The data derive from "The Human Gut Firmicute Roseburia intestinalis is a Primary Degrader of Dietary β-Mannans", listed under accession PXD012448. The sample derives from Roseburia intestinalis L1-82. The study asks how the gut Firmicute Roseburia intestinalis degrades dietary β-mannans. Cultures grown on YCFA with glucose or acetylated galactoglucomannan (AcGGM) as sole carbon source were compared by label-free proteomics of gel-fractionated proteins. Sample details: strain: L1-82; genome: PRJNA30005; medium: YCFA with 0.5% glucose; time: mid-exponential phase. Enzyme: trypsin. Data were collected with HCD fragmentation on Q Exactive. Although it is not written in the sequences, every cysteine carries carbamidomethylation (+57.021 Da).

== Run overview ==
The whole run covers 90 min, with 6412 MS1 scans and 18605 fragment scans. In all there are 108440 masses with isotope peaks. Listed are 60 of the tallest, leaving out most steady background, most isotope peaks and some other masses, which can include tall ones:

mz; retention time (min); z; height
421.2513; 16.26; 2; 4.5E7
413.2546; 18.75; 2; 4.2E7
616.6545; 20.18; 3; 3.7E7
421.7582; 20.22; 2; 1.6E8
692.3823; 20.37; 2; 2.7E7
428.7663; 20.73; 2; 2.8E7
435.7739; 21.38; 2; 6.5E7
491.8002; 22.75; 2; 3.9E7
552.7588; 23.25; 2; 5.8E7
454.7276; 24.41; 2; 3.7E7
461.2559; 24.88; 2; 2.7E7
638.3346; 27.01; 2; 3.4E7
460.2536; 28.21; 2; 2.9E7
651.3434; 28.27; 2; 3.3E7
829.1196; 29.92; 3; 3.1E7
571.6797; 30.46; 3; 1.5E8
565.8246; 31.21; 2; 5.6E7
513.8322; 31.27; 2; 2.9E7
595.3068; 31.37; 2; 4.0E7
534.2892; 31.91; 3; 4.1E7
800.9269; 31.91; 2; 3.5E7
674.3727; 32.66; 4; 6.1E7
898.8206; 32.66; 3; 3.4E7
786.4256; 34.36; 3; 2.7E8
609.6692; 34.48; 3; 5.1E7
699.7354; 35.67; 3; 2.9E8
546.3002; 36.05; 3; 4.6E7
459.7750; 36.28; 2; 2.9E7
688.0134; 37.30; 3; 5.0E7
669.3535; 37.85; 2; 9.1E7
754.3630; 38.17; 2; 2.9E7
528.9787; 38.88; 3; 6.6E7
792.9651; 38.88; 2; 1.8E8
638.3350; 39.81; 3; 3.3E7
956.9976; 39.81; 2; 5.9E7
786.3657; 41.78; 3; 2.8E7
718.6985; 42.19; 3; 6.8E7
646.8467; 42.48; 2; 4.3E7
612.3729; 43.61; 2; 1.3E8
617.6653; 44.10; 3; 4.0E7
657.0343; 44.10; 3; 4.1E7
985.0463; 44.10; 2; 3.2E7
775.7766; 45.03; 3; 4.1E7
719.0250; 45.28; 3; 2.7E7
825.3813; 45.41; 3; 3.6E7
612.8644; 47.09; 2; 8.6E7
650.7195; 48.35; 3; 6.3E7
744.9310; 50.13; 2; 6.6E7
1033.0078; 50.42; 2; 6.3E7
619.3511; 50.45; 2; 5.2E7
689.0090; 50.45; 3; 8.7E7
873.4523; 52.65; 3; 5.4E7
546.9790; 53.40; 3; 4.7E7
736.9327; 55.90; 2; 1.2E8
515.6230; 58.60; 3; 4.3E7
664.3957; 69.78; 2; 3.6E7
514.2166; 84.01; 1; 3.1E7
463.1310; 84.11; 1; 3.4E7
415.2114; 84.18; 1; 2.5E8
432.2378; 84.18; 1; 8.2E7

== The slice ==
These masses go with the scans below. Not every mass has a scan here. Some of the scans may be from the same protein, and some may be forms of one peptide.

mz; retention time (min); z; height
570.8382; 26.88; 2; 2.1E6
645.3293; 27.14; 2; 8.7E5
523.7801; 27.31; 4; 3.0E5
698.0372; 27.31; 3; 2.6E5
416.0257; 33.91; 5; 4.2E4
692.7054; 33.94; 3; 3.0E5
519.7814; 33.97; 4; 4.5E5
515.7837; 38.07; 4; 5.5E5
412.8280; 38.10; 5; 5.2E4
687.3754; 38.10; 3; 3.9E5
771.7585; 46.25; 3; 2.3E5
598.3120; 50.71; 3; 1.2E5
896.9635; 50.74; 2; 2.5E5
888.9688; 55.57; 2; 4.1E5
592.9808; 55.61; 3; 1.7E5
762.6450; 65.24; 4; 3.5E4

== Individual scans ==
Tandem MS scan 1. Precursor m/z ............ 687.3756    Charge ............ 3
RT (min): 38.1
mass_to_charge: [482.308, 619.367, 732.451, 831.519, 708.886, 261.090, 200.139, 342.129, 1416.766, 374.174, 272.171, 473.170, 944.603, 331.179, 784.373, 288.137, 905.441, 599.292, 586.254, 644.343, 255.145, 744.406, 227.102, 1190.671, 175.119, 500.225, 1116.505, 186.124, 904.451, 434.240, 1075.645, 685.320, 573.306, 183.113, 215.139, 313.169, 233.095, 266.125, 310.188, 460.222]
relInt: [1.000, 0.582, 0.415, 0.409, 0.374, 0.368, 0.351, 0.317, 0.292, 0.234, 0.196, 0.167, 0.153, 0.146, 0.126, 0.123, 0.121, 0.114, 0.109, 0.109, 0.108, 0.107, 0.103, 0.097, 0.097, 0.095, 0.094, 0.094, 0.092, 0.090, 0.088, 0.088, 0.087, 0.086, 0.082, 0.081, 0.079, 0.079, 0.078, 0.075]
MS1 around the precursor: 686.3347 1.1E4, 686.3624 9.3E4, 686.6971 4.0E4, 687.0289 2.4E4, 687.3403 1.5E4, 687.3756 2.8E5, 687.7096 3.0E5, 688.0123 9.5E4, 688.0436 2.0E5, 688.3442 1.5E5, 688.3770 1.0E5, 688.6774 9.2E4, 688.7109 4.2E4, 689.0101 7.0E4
Fragment matches:
| m/z | ion |
|---|---|
| 482.31 | y4 |
| 619.37 | y5 |
| 732.45 | y6 |
| 831.52 | y7 |
| 708.89 | y12 2+ |
| 261.09 | int(ME) |
| 200.14 | b2 |
| 342.13 | int(PED) |
| 1416.77 | y12 |
| 374.17 | int(MEL) |
| 272.17 | y2 |
| 473.17 | int(PEDM) |
| 944.60 | y8 |
| 331.18 | b3 |
| 586.25 | int(PEDMI) |
| 644.34 | b6 |
| 255.15 | y2-NH3 |
| 744.41 | y13 2+ |
| 227.10 | int(PE) |
| 1190.67 | y10 |
| 175.12 | y1 |
| 1116.51 | b10 |
| 1075.65 | y9 |
| 685.32 | int(PEDMIV) |
| 573.31 | b5 |
| 183.11 | b2-NH3 |
| 313.17 | b3-H2O |
| 233.10 | int(ME-CO) |
| 310.19 | y5 2+ |
| 460.22 | b4 |
Assignment: AKMELAPEDMIVLHPLPR
Chance of being right: 99%
Probable second peptide in the scan: AGHYAVGQFNINNLEWTK, charge 3, m/z 688.01; its peaks: b3 266.13, y3 434.24, b5 500.23, b6 599.29, b8 784.37, y7 904.45

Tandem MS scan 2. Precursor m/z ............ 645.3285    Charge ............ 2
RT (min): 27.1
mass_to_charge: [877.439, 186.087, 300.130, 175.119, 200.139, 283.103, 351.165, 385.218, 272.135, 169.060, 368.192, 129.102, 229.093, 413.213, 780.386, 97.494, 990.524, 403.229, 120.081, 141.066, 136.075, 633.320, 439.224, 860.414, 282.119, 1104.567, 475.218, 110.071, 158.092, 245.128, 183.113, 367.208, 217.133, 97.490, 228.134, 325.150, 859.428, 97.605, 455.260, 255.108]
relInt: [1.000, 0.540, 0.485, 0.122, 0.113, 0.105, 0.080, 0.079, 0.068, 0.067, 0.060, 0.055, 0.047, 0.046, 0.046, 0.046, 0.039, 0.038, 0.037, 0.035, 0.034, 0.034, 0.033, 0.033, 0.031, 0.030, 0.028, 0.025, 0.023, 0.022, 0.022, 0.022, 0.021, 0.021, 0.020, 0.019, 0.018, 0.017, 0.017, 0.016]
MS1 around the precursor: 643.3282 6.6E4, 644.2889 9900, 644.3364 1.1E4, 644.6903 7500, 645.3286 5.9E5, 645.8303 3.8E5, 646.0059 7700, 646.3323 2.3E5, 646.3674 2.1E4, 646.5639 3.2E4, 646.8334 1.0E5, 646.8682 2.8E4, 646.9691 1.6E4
Fragment matches:
| m/z | ion |
|---|---|
| 877.44 | y7 |
| 186.09 | b2 |
| 300.13 | b3 |
| 175.12 | y1 |
| 200.14 | int(NI-CO) |
| 283.10 | b3-NH3 |
| 385.22 | y3-H2O |
| 272.14 | a3 |
| 169.06 | b2-NH3 |
| 229.09 | int(NN) |
| 413.21 | b4 |
| 780.39 | y6 |
| 990.52 | y8 |
| 403.23 | y3 |
| 120.08 | Imm-F |
| 633.32 | y5 |
| 439.22 | y7 2+ |
| 860.41 | y7-NH3 |
| 282.12 | b3-H2O |
| 1104.57 | y9 |
| 475.22 | int(PFTE) |
| 158.09 | a2 |
| 245.13 | int(PF) |
| 217.13 | int(PF-CO) |
| 228.13 | int(NI) |
| 859.43 | y7-H2O |
Assignment: ANNIPFTEVER
Chance of being right: 99%

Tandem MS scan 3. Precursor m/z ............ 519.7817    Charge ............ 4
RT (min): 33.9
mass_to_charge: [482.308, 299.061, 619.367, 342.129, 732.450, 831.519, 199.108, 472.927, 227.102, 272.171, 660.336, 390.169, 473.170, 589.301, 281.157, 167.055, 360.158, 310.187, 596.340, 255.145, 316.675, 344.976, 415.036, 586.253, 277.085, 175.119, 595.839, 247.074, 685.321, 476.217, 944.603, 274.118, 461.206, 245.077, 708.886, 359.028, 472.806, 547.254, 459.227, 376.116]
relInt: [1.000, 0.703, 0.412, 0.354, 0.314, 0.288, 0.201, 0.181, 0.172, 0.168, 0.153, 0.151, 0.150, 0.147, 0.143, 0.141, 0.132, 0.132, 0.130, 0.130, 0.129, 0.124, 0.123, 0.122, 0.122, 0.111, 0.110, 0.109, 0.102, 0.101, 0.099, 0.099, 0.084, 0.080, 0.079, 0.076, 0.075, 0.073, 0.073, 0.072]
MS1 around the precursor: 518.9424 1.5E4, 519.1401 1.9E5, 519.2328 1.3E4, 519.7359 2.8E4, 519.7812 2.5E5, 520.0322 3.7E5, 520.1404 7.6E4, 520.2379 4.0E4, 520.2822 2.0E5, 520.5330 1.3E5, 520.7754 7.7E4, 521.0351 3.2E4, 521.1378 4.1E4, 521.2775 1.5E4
Compared with scan 1, this peptide measures about 15.99 Da heavier. The peaks in common include scan 1's y2, y4, y5, y5 2+, y6, y7, y8 and y12 2+. Moved by the same mass: scan 1's b4 to 476.22, b5 to 589.30, b6 to 660.34.
Fragment matches:
| m/z | ion |
|---|---|
| 482.31 | y4 |
| 619.37 | y5 |
| 342.13 | int(PED) |
| 732.45 | y6 |
| 831.52 | y7 |
| 199.11 | int(PE-CO) |
| 472.93 | y12 3+ |
| 227.10 | int(PE) |
| 272.17 | y2 |
| 660.34 | b6 |
| 390.17 | int(M(ox)EL) |
| 473.17 | int(PEDM) |
| 589.30 | b5 |
| 360.16 | int(DMI) |
| 310.19 | y5 2+ |
| 596.34 | b6-CH4SO |
| 255.15 | y2-NH3 |
| 586.25 | int(PEDMI) |
| 277.09 | int(M(ox)E) |
| 175.12 | y1 |
| 595.84 | y10 2+ |
| 247.07 | int(DM) |
| 685.32 | int(PEDMIV) |
| 476.22 | b4 |
| 944.60 | y8 |
| 461.21 | int(M(ox)ELA) |
| 245.08 | int(ED) |
| 708.89 | y12 2+ |
| 472.81 | y8 2+ |
| 459.23 | int(DMIV) |
| 376.12 | int(EDM) |
Assignment: AKM(ox)ELAPEDMIVLHPLPR
Chance of being right: 99%

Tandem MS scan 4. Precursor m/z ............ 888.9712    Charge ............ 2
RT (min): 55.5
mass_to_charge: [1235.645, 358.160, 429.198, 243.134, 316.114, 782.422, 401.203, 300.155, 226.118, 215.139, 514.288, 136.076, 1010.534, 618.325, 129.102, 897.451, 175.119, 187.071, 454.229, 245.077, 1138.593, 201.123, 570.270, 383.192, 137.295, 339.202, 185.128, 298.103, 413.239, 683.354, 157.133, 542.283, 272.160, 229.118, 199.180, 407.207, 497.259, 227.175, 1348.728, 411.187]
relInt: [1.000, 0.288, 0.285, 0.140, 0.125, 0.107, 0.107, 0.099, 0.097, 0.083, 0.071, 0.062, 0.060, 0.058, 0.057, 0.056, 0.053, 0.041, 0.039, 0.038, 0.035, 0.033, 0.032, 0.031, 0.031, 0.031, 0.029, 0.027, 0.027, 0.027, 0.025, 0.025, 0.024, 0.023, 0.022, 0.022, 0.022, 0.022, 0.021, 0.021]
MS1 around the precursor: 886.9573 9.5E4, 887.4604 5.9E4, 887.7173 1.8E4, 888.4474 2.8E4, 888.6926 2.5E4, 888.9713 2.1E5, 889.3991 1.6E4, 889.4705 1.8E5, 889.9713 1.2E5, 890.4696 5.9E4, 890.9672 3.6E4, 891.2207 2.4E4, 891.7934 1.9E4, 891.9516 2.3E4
Fragment matches:
| m/z | ion |
|---|---|
| 1235.65 | y10 |
| 358.16 | b3 |
| 429.20 | b4 |
| 243.13 | b2 |
| 316.11 | int(EDA) |
| 782.42 | y6 |
| 401.20 | a4 |
| 300.16 | int(DAI) |
| 226.12 | int(PQ) |
| 215.14 | a2 |
| 514.29 | a5 |
| 136.08 | Imm-Y |
| 1010.53 | y8 |
| 618.33 | y10 2+ |
| 897.45 | y7 |
| 175.12 | y1 |
| 187.07 | int(DA) |
| 454.23 | int(PQLD) |
| 245.08 | int(ED) |
| 1138.59 | y9 |
| 201.12 | int(LD-CO) |
| 570.27 | y4 |
| 339.20 | int(IPQ) |
| 185.13 | int(AI) |
| 298.10 | int(EDA-H2O) |
| 683.35 | y5 |
| 157.13 | int(AI-CO) |
| 542.28 | b5 |
| 229.12 | int(LD) |
| 407.21 | y3 |
| 497.26 | y8-NH3 2+ |
| 1348.73 | y11 |
| 411.19 | b4-H2O |
Assignment: LEDAIPQLDVLYMTR
Chance of being right: 99%

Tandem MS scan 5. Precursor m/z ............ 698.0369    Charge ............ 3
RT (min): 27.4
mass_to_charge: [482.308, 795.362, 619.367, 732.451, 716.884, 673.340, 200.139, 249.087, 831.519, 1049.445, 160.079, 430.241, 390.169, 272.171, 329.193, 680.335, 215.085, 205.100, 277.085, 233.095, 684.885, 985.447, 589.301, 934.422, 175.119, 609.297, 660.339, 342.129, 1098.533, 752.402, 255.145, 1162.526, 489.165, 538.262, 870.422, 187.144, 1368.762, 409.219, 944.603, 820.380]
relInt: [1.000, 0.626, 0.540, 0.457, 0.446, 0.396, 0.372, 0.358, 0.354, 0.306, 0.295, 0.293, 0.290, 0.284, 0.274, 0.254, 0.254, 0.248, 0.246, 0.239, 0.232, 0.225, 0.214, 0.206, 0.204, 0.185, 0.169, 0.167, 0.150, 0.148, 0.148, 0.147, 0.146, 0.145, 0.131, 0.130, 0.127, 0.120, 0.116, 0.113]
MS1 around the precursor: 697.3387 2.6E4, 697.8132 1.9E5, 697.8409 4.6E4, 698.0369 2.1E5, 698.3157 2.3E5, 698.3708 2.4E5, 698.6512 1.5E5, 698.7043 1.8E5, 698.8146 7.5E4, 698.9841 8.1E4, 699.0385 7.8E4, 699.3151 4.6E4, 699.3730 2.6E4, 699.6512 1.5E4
Against scan 3, this peptide measures about 15.99 Da heavier. Recurring here: scan 3's b6, y1, y2, y4, y5, y6, y7 and y8. Shifted by that mass, divided by the ion's charge: that scan's y12 2+ to 716.88.
Fragment matches:
| m/z | ion |
|---|---|
| 482.31 | y4 |
| 619.37 | y5 |
| 732.45 | y6 |
| 716.88 | y12 2+ |
| 200.14 | b2 |
| 831.52 | y7 |
| 390.17 | int(M(ox)EL) |
| 272.17 | y2 |
| 277.09 | int(M(ox)E) |
| 684.89 | y12-CH4SO 2+ |
| 589.30 | b5 |
| 175.12 | y1 |
| 660.34 | b6 |
| 342.13 | int(PED) |
| 752.40 | y13 2+ |
| 255.15 | y2-NH3 |
| 489.17 | int(PEDM(ox)) |
| 1368.76 | y12-CH4SO |
| 944.60 | y8 |
Assignment: AKM(ox)ELAPEDM(ox)IVLHPLPR
Chance of being right: 99%
Probable second peptide in the scan: AKEM(ox)IFTCDSVDAAEAYR, charge 3, m/z 698.32; its peaks: y3 409.22, y4 538.26, y5 609.30, y6 680.34, y7 795.36

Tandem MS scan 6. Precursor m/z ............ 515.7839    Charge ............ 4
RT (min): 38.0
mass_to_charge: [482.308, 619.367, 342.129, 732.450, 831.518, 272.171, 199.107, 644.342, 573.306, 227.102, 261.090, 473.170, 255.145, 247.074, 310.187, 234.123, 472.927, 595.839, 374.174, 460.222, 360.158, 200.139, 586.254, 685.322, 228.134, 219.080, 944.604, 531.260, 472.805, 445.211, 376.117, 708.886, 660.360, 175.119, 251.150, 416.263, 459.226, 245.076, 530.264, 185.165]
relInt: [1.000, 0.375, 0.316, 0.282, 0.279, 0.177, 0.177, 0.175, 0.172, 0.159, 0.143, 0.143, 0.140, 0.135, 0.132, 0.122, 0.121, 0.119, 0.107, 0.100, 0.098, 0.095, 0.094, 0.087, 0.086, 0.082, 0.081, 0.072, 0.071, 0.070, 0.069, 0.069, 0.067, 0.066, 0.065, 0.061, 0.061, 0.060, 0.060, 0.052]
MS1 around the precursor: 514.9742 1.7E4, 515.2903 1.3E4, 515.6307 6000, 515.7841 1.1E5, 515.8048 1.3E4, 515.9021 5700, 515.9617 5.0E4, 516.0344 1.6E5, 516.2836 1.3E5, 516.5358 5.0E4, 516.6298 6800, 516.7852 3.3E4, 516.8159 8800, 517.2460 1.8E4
The same neutral mass as scan 1, in a different charge state and at about the same time. Recurring here: scan 1's y2, y4, y5, y5 2+, y6, y7, y8 and y12 2+.
Fragment matches:
| m/z | ion |
|---|---|
| 482.31 | y4 |
| 619.37 | y5 |
| 342.13 | int(PED) |
| 732.45 | y6 |
| 831.52 | y7 |
| 272.17 | y2 |
| 199.11 | int(PE-CO) |
| 644.34 | b6 |
| 573.31 | b5 |
| 227.10 | int(PE) |
| 261.09 | int(ME) |
| 473.17 | int(PEDM) |
| 255.15 | y2-NH3 |
| 247.07 | int(DM) |
| 310.19 | y5 2+ |
| 472.93 | y12 3+ |
| 595.84 | y10 2+ |
| 374.17 | int(MEL) |
| 460.22 | b4 |
| 360.16 | int(DMI) |
| 200.14 | b2 |
| 586.25 | int(PEDMI) |
| 685.32 | int(PEDMIV) |
| 219.08 | int(DM-CO) |
| 944.60 | y8 |
| 472.81 | y8 2+ |
| 445.21 | int(MELA) |
| 376.12 | int(EDM) |
| 708.89 | y12 2+ |
| 660.36 | y11 2+ |
| 175.12 | y1 |
| 251.15 | int(LH) |
| 416.26 | y7 2+ |
| 459.23 | int(DMIV) |
| 245.08 | int(ED) |
Assignment: AKMELAPEDMIVLHPLPR
Chance of being right: 99%

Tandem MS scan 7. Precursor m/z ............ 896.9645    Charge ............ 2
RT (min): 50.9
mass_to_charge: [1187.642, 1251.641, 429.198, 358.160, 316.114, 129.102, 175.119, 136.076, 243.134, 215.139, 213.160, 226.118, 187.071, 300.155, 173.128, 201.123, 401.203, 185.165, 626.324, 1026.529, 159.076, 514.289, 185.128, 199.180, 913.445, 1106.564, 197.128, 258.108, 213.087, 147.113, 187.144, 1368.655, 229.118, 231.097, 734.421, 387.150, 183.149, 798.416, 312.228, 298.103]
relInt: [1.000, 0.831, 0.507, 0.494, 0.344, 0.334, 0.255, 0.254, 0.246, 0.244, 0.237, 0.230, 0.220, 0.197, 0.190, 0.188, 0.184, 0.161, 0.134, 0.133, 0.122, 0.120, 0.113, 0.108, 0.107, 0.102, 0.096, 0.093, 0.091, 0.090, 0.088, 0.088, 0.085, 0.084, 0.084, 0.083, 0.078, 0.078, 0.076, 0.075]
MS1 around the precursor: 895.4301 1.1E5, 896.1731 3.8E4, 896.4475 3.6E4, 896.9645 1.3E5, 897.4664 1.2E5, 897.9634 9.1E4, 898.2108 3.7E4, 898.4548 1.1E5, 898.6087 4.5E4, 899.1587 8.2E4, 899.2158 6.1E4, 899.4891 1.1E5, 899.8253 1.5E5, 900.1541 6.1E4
Against scan 4, the neutral mass is about 15.99 Da heavier. The peaks in common include that scan's b2, b3, b4 and y1. Moved by the same mass, divided by the ion's charge: scan 4's y6 to 798.42, y7 to 913.45, y8 to 1026.53, y10 to 1251.64, y10 2+ to 626.32.
Fragment matches:
| m/z | ion |
|---|---|
| 1187.64 | y10-CH4SO |
| 1251.64 | y10 |
| 429.20 | b4 |
| 358.16 | b3 |
| 316.11 | int(EDA) |
| 175.12 | y1 |
| 136.08 | Imm-Y |
| 243.13 | b2 |
| 215.14 | a2 |
| 300.16 | int(DAI) |
| 401.20 | a4 |
| 626.32 | y10 2+ |
| 1026.53 | y8 |
| 913.45 | y7 |
| 734.42 | y6-CH4SO |
| 798.42 | y6 |
| 298.10 | int(EDA-H2O) |
Assignment: LEDAIPQLDVLYM(ox)TR
Chance of being right: 99%

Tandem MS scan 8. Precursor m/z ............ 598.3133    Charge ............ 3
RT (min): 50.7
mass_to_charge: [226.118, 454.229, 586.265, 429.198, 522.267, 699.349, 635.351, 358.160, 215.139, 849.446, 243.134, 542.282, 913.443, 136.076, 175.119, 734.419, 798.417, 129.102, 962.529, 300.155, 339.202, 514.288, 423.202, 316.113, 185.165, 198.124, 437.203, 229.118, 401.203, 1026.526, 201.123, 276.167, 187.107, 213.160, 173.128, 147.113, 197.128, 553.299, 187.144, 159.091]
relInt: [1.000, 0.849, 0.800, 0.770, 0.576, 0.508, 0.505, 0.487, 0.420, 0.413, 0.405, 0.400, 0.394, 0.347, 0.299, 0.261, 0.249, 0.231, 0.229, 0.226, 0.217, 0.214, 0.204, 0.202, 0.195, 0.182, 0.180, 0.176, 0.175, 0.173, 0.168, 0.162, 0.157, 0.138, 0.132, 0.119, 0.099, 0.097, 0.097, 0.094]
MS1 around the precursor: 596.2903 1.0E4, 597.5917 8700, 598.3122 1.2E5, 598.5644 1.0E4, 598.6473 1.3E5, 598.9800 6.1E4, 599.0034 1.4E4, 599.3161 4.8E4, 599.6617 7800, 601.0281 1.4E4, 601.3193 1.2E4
The same neutral mass as scan 7, in a different charge state and at about the same time. The peaks in common include scan 7's b2, b3, b4, y1, y6, y7 and y8.
Fragment matches:
| m/z | ion |
|---|---|
| 226.12 | int(PQ) |
| 454.23 | int(PQLD) |
| 586.27 | y4 |
| 429.20 | b4 |
| 522.27 | y4-CH4SO |
| 699.35 | y5 |
| 635.35 | y5-CH4SO |
| 358.16 | b3 |
| 215.14 | a2 |
| 849.45 | y7-CH4SO |
| 243.13 | b2 |
| 542.28 | b5 |
| 913.44 | y7 |
| 136.08 | Imm-Y |
| 175.12 | y1 |
| 734.42 | y6-CH4SO |
| 798.42 | y6 |
| 962.53 | y8-CH4SO |
| 300.16 | int(DAI) |
| 339.20 | int(IPQ) |
| 514.29 | a5 |
| 423.20 | y3 |
| 316.11 | int(EDA) |
| 185.17 | int(VL-CO) |
| 198.12 | int(PQ-CO) |
| 229.12 | int(LD) |
| 401.20 | a4 |
| 1026.53 | y8 |
| 201.12 | int(LD-CO) |
| 276.17 | y2 |
| 213.16 | int(VL) |
| 553.30 | int(PQLDV) |
Assignment: LEDAIPQLDVLYM(ox)TR
Chance of being right: 99%

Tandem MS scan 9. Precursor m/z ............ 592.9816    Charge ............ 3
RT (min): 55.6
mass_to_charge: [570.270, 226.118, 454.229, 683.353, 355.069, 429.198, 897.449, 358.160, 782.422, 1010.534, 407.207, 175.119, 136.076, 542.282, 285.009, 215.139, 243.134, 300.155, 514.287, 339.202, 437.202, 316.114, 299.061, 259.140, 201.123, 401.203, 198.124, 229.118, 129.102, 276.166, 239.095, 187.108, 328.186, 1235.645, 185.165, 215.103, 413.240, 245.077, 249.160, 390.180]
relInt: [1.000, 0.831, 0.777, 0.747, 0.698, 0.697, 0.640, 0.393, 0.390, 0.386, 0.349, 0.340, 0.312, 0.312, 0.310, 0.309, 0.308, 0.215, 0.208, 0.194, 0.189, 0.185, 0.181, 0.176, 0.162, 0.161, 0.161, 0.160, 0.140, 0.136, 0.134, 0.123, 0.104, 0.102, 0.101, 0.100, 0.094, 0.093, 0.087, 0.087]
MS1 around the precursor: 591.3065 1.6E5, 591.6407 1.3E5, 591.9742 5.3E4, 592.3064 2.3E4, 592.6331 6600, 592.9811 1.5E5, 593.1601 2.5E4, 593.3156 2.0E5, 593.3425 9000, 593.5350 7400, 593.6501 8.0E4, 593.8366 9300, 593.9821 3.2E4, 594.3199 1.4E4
The same neutral mass as scan 4, at another charge and at about the same time. Shared peaks include that scan's y1, y3, y4, y5, y6, y7, y8 and y10.
Fragment matches:
| m/z | ion |
|---|---|
| 570.27 | y4 |
| 226.12 | int(PQ) |
| 454.23 | int(PQLD) |
| 683.35 | y5 |
| 429.20 | b4 |
| 897.45 | y7 |
| 358.16 | b3 |
| 782.42 | y6 |
| 1010.53 | y8 |
| 407.21 | y3 |
| 175.12 | y1 |
| 136.08 | Imm-Y |
| 542.28 | b5 |
| 215.14 | a2 |
| 243.13 | b2 |
| 300.16 | int(DAI) |
| 514.29 | a5 |
| 339.20 | int(IPQ) |
| 316.11 | int(EDA) |
| 259.14 | y2-NH3 |
| 201.12 | int(LD-CO) |
| 401.20 | a4 |
| 198.12 | int(PQ-CO) |
| 229.12 | int(LD) |
| 276.17 | y2 |
| 187.11 | int(DV-CO) |
| 328.19 | int(LDV) |
| 1235.65 | y10 |
| 215.10 | int(DV) |
| 245.08 | int(ED) |
| 390.18 | y3-NH3 |
Assignment: LEDAIPQLDVLYMTR
Chance of being right: 99%

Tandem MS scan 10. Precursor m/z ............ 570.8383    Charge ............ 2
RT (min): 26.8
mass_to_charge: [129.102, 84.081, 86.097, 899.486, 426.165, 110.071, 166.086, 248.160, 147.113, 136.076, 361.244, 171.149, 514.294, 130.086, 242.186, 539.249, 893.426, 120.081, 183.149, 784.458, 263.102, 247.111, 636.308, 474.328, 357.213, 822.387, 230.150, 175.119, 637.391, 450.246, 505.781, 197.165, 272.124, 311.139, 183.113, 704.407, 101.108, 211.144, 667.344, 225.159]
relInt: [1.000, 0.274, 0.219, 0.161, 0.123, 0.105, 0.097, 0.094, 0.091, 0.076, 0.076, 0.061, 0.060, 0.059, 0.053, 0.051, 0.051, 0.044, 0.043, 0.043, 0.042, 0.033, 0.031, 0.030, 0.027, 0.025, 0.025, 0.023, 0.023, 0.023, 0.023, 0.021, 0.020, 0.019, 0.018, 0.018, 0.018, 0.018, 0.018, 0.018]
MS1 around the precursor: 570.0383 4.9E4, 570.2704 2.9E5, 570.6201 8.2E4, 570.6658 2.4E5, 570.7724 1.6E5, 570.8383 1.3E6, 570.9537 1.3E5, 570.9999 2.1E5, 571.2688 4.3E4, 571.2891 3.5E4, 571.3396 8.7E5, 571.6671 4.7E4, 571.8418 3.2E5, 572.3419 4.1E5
Fragment matches:
| m/z | ion |
|---|---|
| 129.10 | y1-H2O |
| 84.08 | Imm-K-NH3 |
| 86.10 | Imm-L/I |
| 899.49 | y7 |
| 426.17 | int(DFY) |
| 248.16 | y2 |
| 147.11 | y1 |
| 136.08 | Imm-Y |
| 361.24 | y3 |
| 514.29 | y8 2+ |
| 130.09 | y1-NH3 |
| 242.19 | b2 |
| 539.25 | int(DFYI) |
| 120.08 | Imm-F |
| 784.46 | y6 |
| 474.33 | y4 |
| 357.21 | b3 |
| 230.15 | y2-H2O |
| 637.39 | y5 |
| 450.25 | y7 2+ |
| 505.78 | y8-NH3 2+ |
| 101.11 | Imm-K |
| 667.34 | b5 |
| 225.16 | b2-NH3 |
Assignment: LKDFYILTK
Chance of being right: 99%

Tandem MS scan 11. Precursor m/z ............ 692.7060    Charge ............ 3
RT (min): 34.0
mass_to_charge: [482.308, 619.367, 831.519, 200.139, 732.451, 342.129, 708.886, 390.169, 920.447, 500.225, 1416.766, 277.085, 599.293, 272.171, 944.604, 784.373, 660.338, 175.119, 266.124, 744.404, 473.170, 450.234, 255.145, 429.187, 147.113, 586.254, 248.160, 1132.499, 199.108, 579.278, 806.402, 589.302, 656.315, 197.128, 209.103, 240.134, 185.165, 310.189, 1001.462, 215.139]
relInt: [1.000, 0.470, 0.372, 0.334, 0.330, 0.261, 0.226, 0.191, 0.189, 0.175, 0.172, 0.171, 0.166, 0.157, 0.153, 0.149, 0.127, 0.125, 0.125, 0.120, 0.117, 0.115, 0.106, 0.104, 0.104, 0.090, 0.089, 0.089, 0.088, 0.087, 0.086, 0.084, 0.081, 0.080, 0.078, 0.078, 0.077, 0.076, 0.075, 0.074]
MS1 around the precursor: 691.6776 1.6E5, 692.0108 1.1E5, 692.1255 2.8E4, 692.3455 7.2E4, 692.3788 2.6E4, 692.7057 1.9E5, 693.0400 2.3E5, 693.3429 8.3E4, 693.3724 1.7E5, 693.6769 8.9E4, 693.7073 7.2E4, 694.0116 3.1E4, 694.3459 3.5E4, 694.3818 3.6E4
The same neutral mass as scan 3, at another charge and at about the same time. The peaks in common include that scan's y2, y4, y5, y5 2+, y6, y7, y8 and y12 2+.
Fragment matches:
| m/z | ion |
|---|---|
| 482.31 | y4 |
| 619.37 | y5 |
| 831.52 | y7 |
| 200.14 | b2 |
| 732.45 | y6 |
| 342.13 | int(PED) |
| 708.89 | y12 2+ |
| 390.17 | int(M(ox)EL) |
| 1416.77 | y12 |
| 277.09 | int(M(ox)E) |
| 272.17 | y2 |
| 944.60 | y8 |
| 660.34 | b6 |
| 175.12 | y1 |
| 744.40 | y13 2+ |
| 473.17 | int(PEDM) |
| 255.15 | y2-NH3 |
| 586.25 | int(PEDMI) |
| 1132.50 | b10 |
| 589.30 | b5 |
| 310.19 | y5 2+ |
| 1001.46 | b9 |
Assignment: AKM(ox)ELAPEDMIVLHPLPR
Chance of being right: 99%

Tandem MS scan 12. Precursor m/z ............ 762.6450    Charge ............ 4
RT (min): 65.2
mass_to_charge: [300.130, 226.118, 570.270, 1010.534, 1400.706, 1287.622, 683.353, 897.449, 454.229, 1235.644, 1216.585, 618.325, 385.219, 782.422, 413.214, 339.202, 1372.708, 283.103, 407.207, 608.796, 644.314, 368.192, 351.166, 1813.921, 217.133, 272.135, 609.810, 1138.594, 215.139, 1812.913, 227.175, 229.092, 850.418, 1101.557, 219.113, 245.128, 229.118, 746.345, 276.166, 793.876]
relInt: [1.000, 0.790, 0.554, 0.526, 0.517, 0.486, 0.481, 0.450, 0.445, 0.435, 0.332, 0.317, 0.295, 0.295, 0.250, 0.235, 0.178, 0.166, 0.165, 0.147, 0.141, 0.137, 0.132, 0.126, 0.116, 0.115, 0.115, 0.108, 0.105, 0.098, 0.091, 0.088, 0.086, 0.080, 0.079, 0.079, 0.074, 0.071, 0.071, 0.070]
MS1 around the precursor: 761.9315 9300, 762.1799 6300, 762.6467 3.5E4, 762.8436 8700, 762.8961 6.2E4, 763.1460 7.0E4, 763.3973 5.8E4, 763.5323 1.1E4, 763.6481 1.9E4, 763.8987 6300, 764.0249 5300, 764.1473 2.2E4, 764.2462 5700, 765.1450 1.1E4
Against scan 4, the neutral mass is about 1270.62 Da heavier. Recurring here: scan 4's y4, y5, y6, y7, y8, y9, y10 and y10 2+. Shifted by that mass: scan 4's b5 to 1812.91 (b16 here).
Fragment matches:
| m/z | ion |
|---|---|
| 300.13 | b3 |
| 226.12 | int(PQ) |
| 570.27 | y4 |
| 1010.53 | y8 |
| 683.35 | y5 |
| 897.45 | y7 |
| 454.23 | int(PQLD) |
| 1235.64 | y10 |
| 618.33 | y10 2+ |
| 385.22 | a4 |
| 782.42 | y6 |
| 413.21 | b4 |
| 339.20 | int(IPQ) |
| 283.10 | b3-NH3 |
| 407.21 | y3 |
| 1813.92 | b16 isotope |
| 217.13 | int(PF-CO) |
| 272.14 | a3 |
| 609.81 | y10-NH3 2+ |
| 1138.59 | y9 |
| 1812.91 | b16 |
| 229.09 | int(NN) |
| 850.42 | b15 2+ |
| 245.13 | int(PF) |
| 229.12 | int(EV) |
| 276.17 | y2 |
Assignment: ANNIPFTEVERLEDAIPQLDVLYMTR
Chance of being right: 90%

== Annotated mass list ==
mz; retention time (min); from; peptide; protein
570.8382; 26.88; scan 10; LKDFYILTK; pyrB
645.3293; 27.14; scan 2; ANNIPFTEVER; pyrB
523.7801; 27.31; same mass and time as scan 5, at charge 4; AKM(ox)ELAPEDM(ox)IVLHPLPR; pyrB
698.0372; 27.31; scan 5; AKM(ox)ELAPEDM(ox)IVLHPLPR; pyrB
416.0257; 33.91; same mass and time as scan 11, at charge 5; AKM(ox)ELAPEDMIVLHPLPR; pyrB
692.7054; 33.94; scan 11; AKM(ox)ELAPEDMIVLHPLPR; pyrB
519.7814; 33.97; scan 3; AKM(ox)ELAPEDMIVLHPLPR; pyrB
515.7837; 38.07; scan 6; AKMELAPEDMIVLHPLPR; pyrB
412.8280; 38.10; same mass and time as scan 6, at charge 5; AKMELAPEDMIVLHPLPR; pyrB
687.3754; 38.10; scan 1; AKMELAPEDMIVLHPLPR; pyrB
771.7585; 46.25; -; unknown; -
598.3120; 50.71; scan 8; LEDAIPQLDVLYM(ox)TR; pyrB
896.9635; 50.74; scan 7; LEDAIPQLDVLYM(ox)TR; pyrB
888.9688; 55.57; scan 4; LEDAIPQLDVLYMTR; pyrB
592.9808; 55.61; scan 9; LEDAIPQLDVLYMTR; pyrB
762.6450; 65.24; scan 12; ANNIPFTEVERLEDAIPQLDVLYMTR; pyrB

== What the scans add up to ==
- Scans 1, 2, 3, 4, 5, 6, 7, 8, 9, 10, 11 and 12: 5 peptides of Aspartate carbamoyltransferase (pyrB, A0AAQ2UB41). These scans cover residues 200-225 and 240-266 of its 306 residues.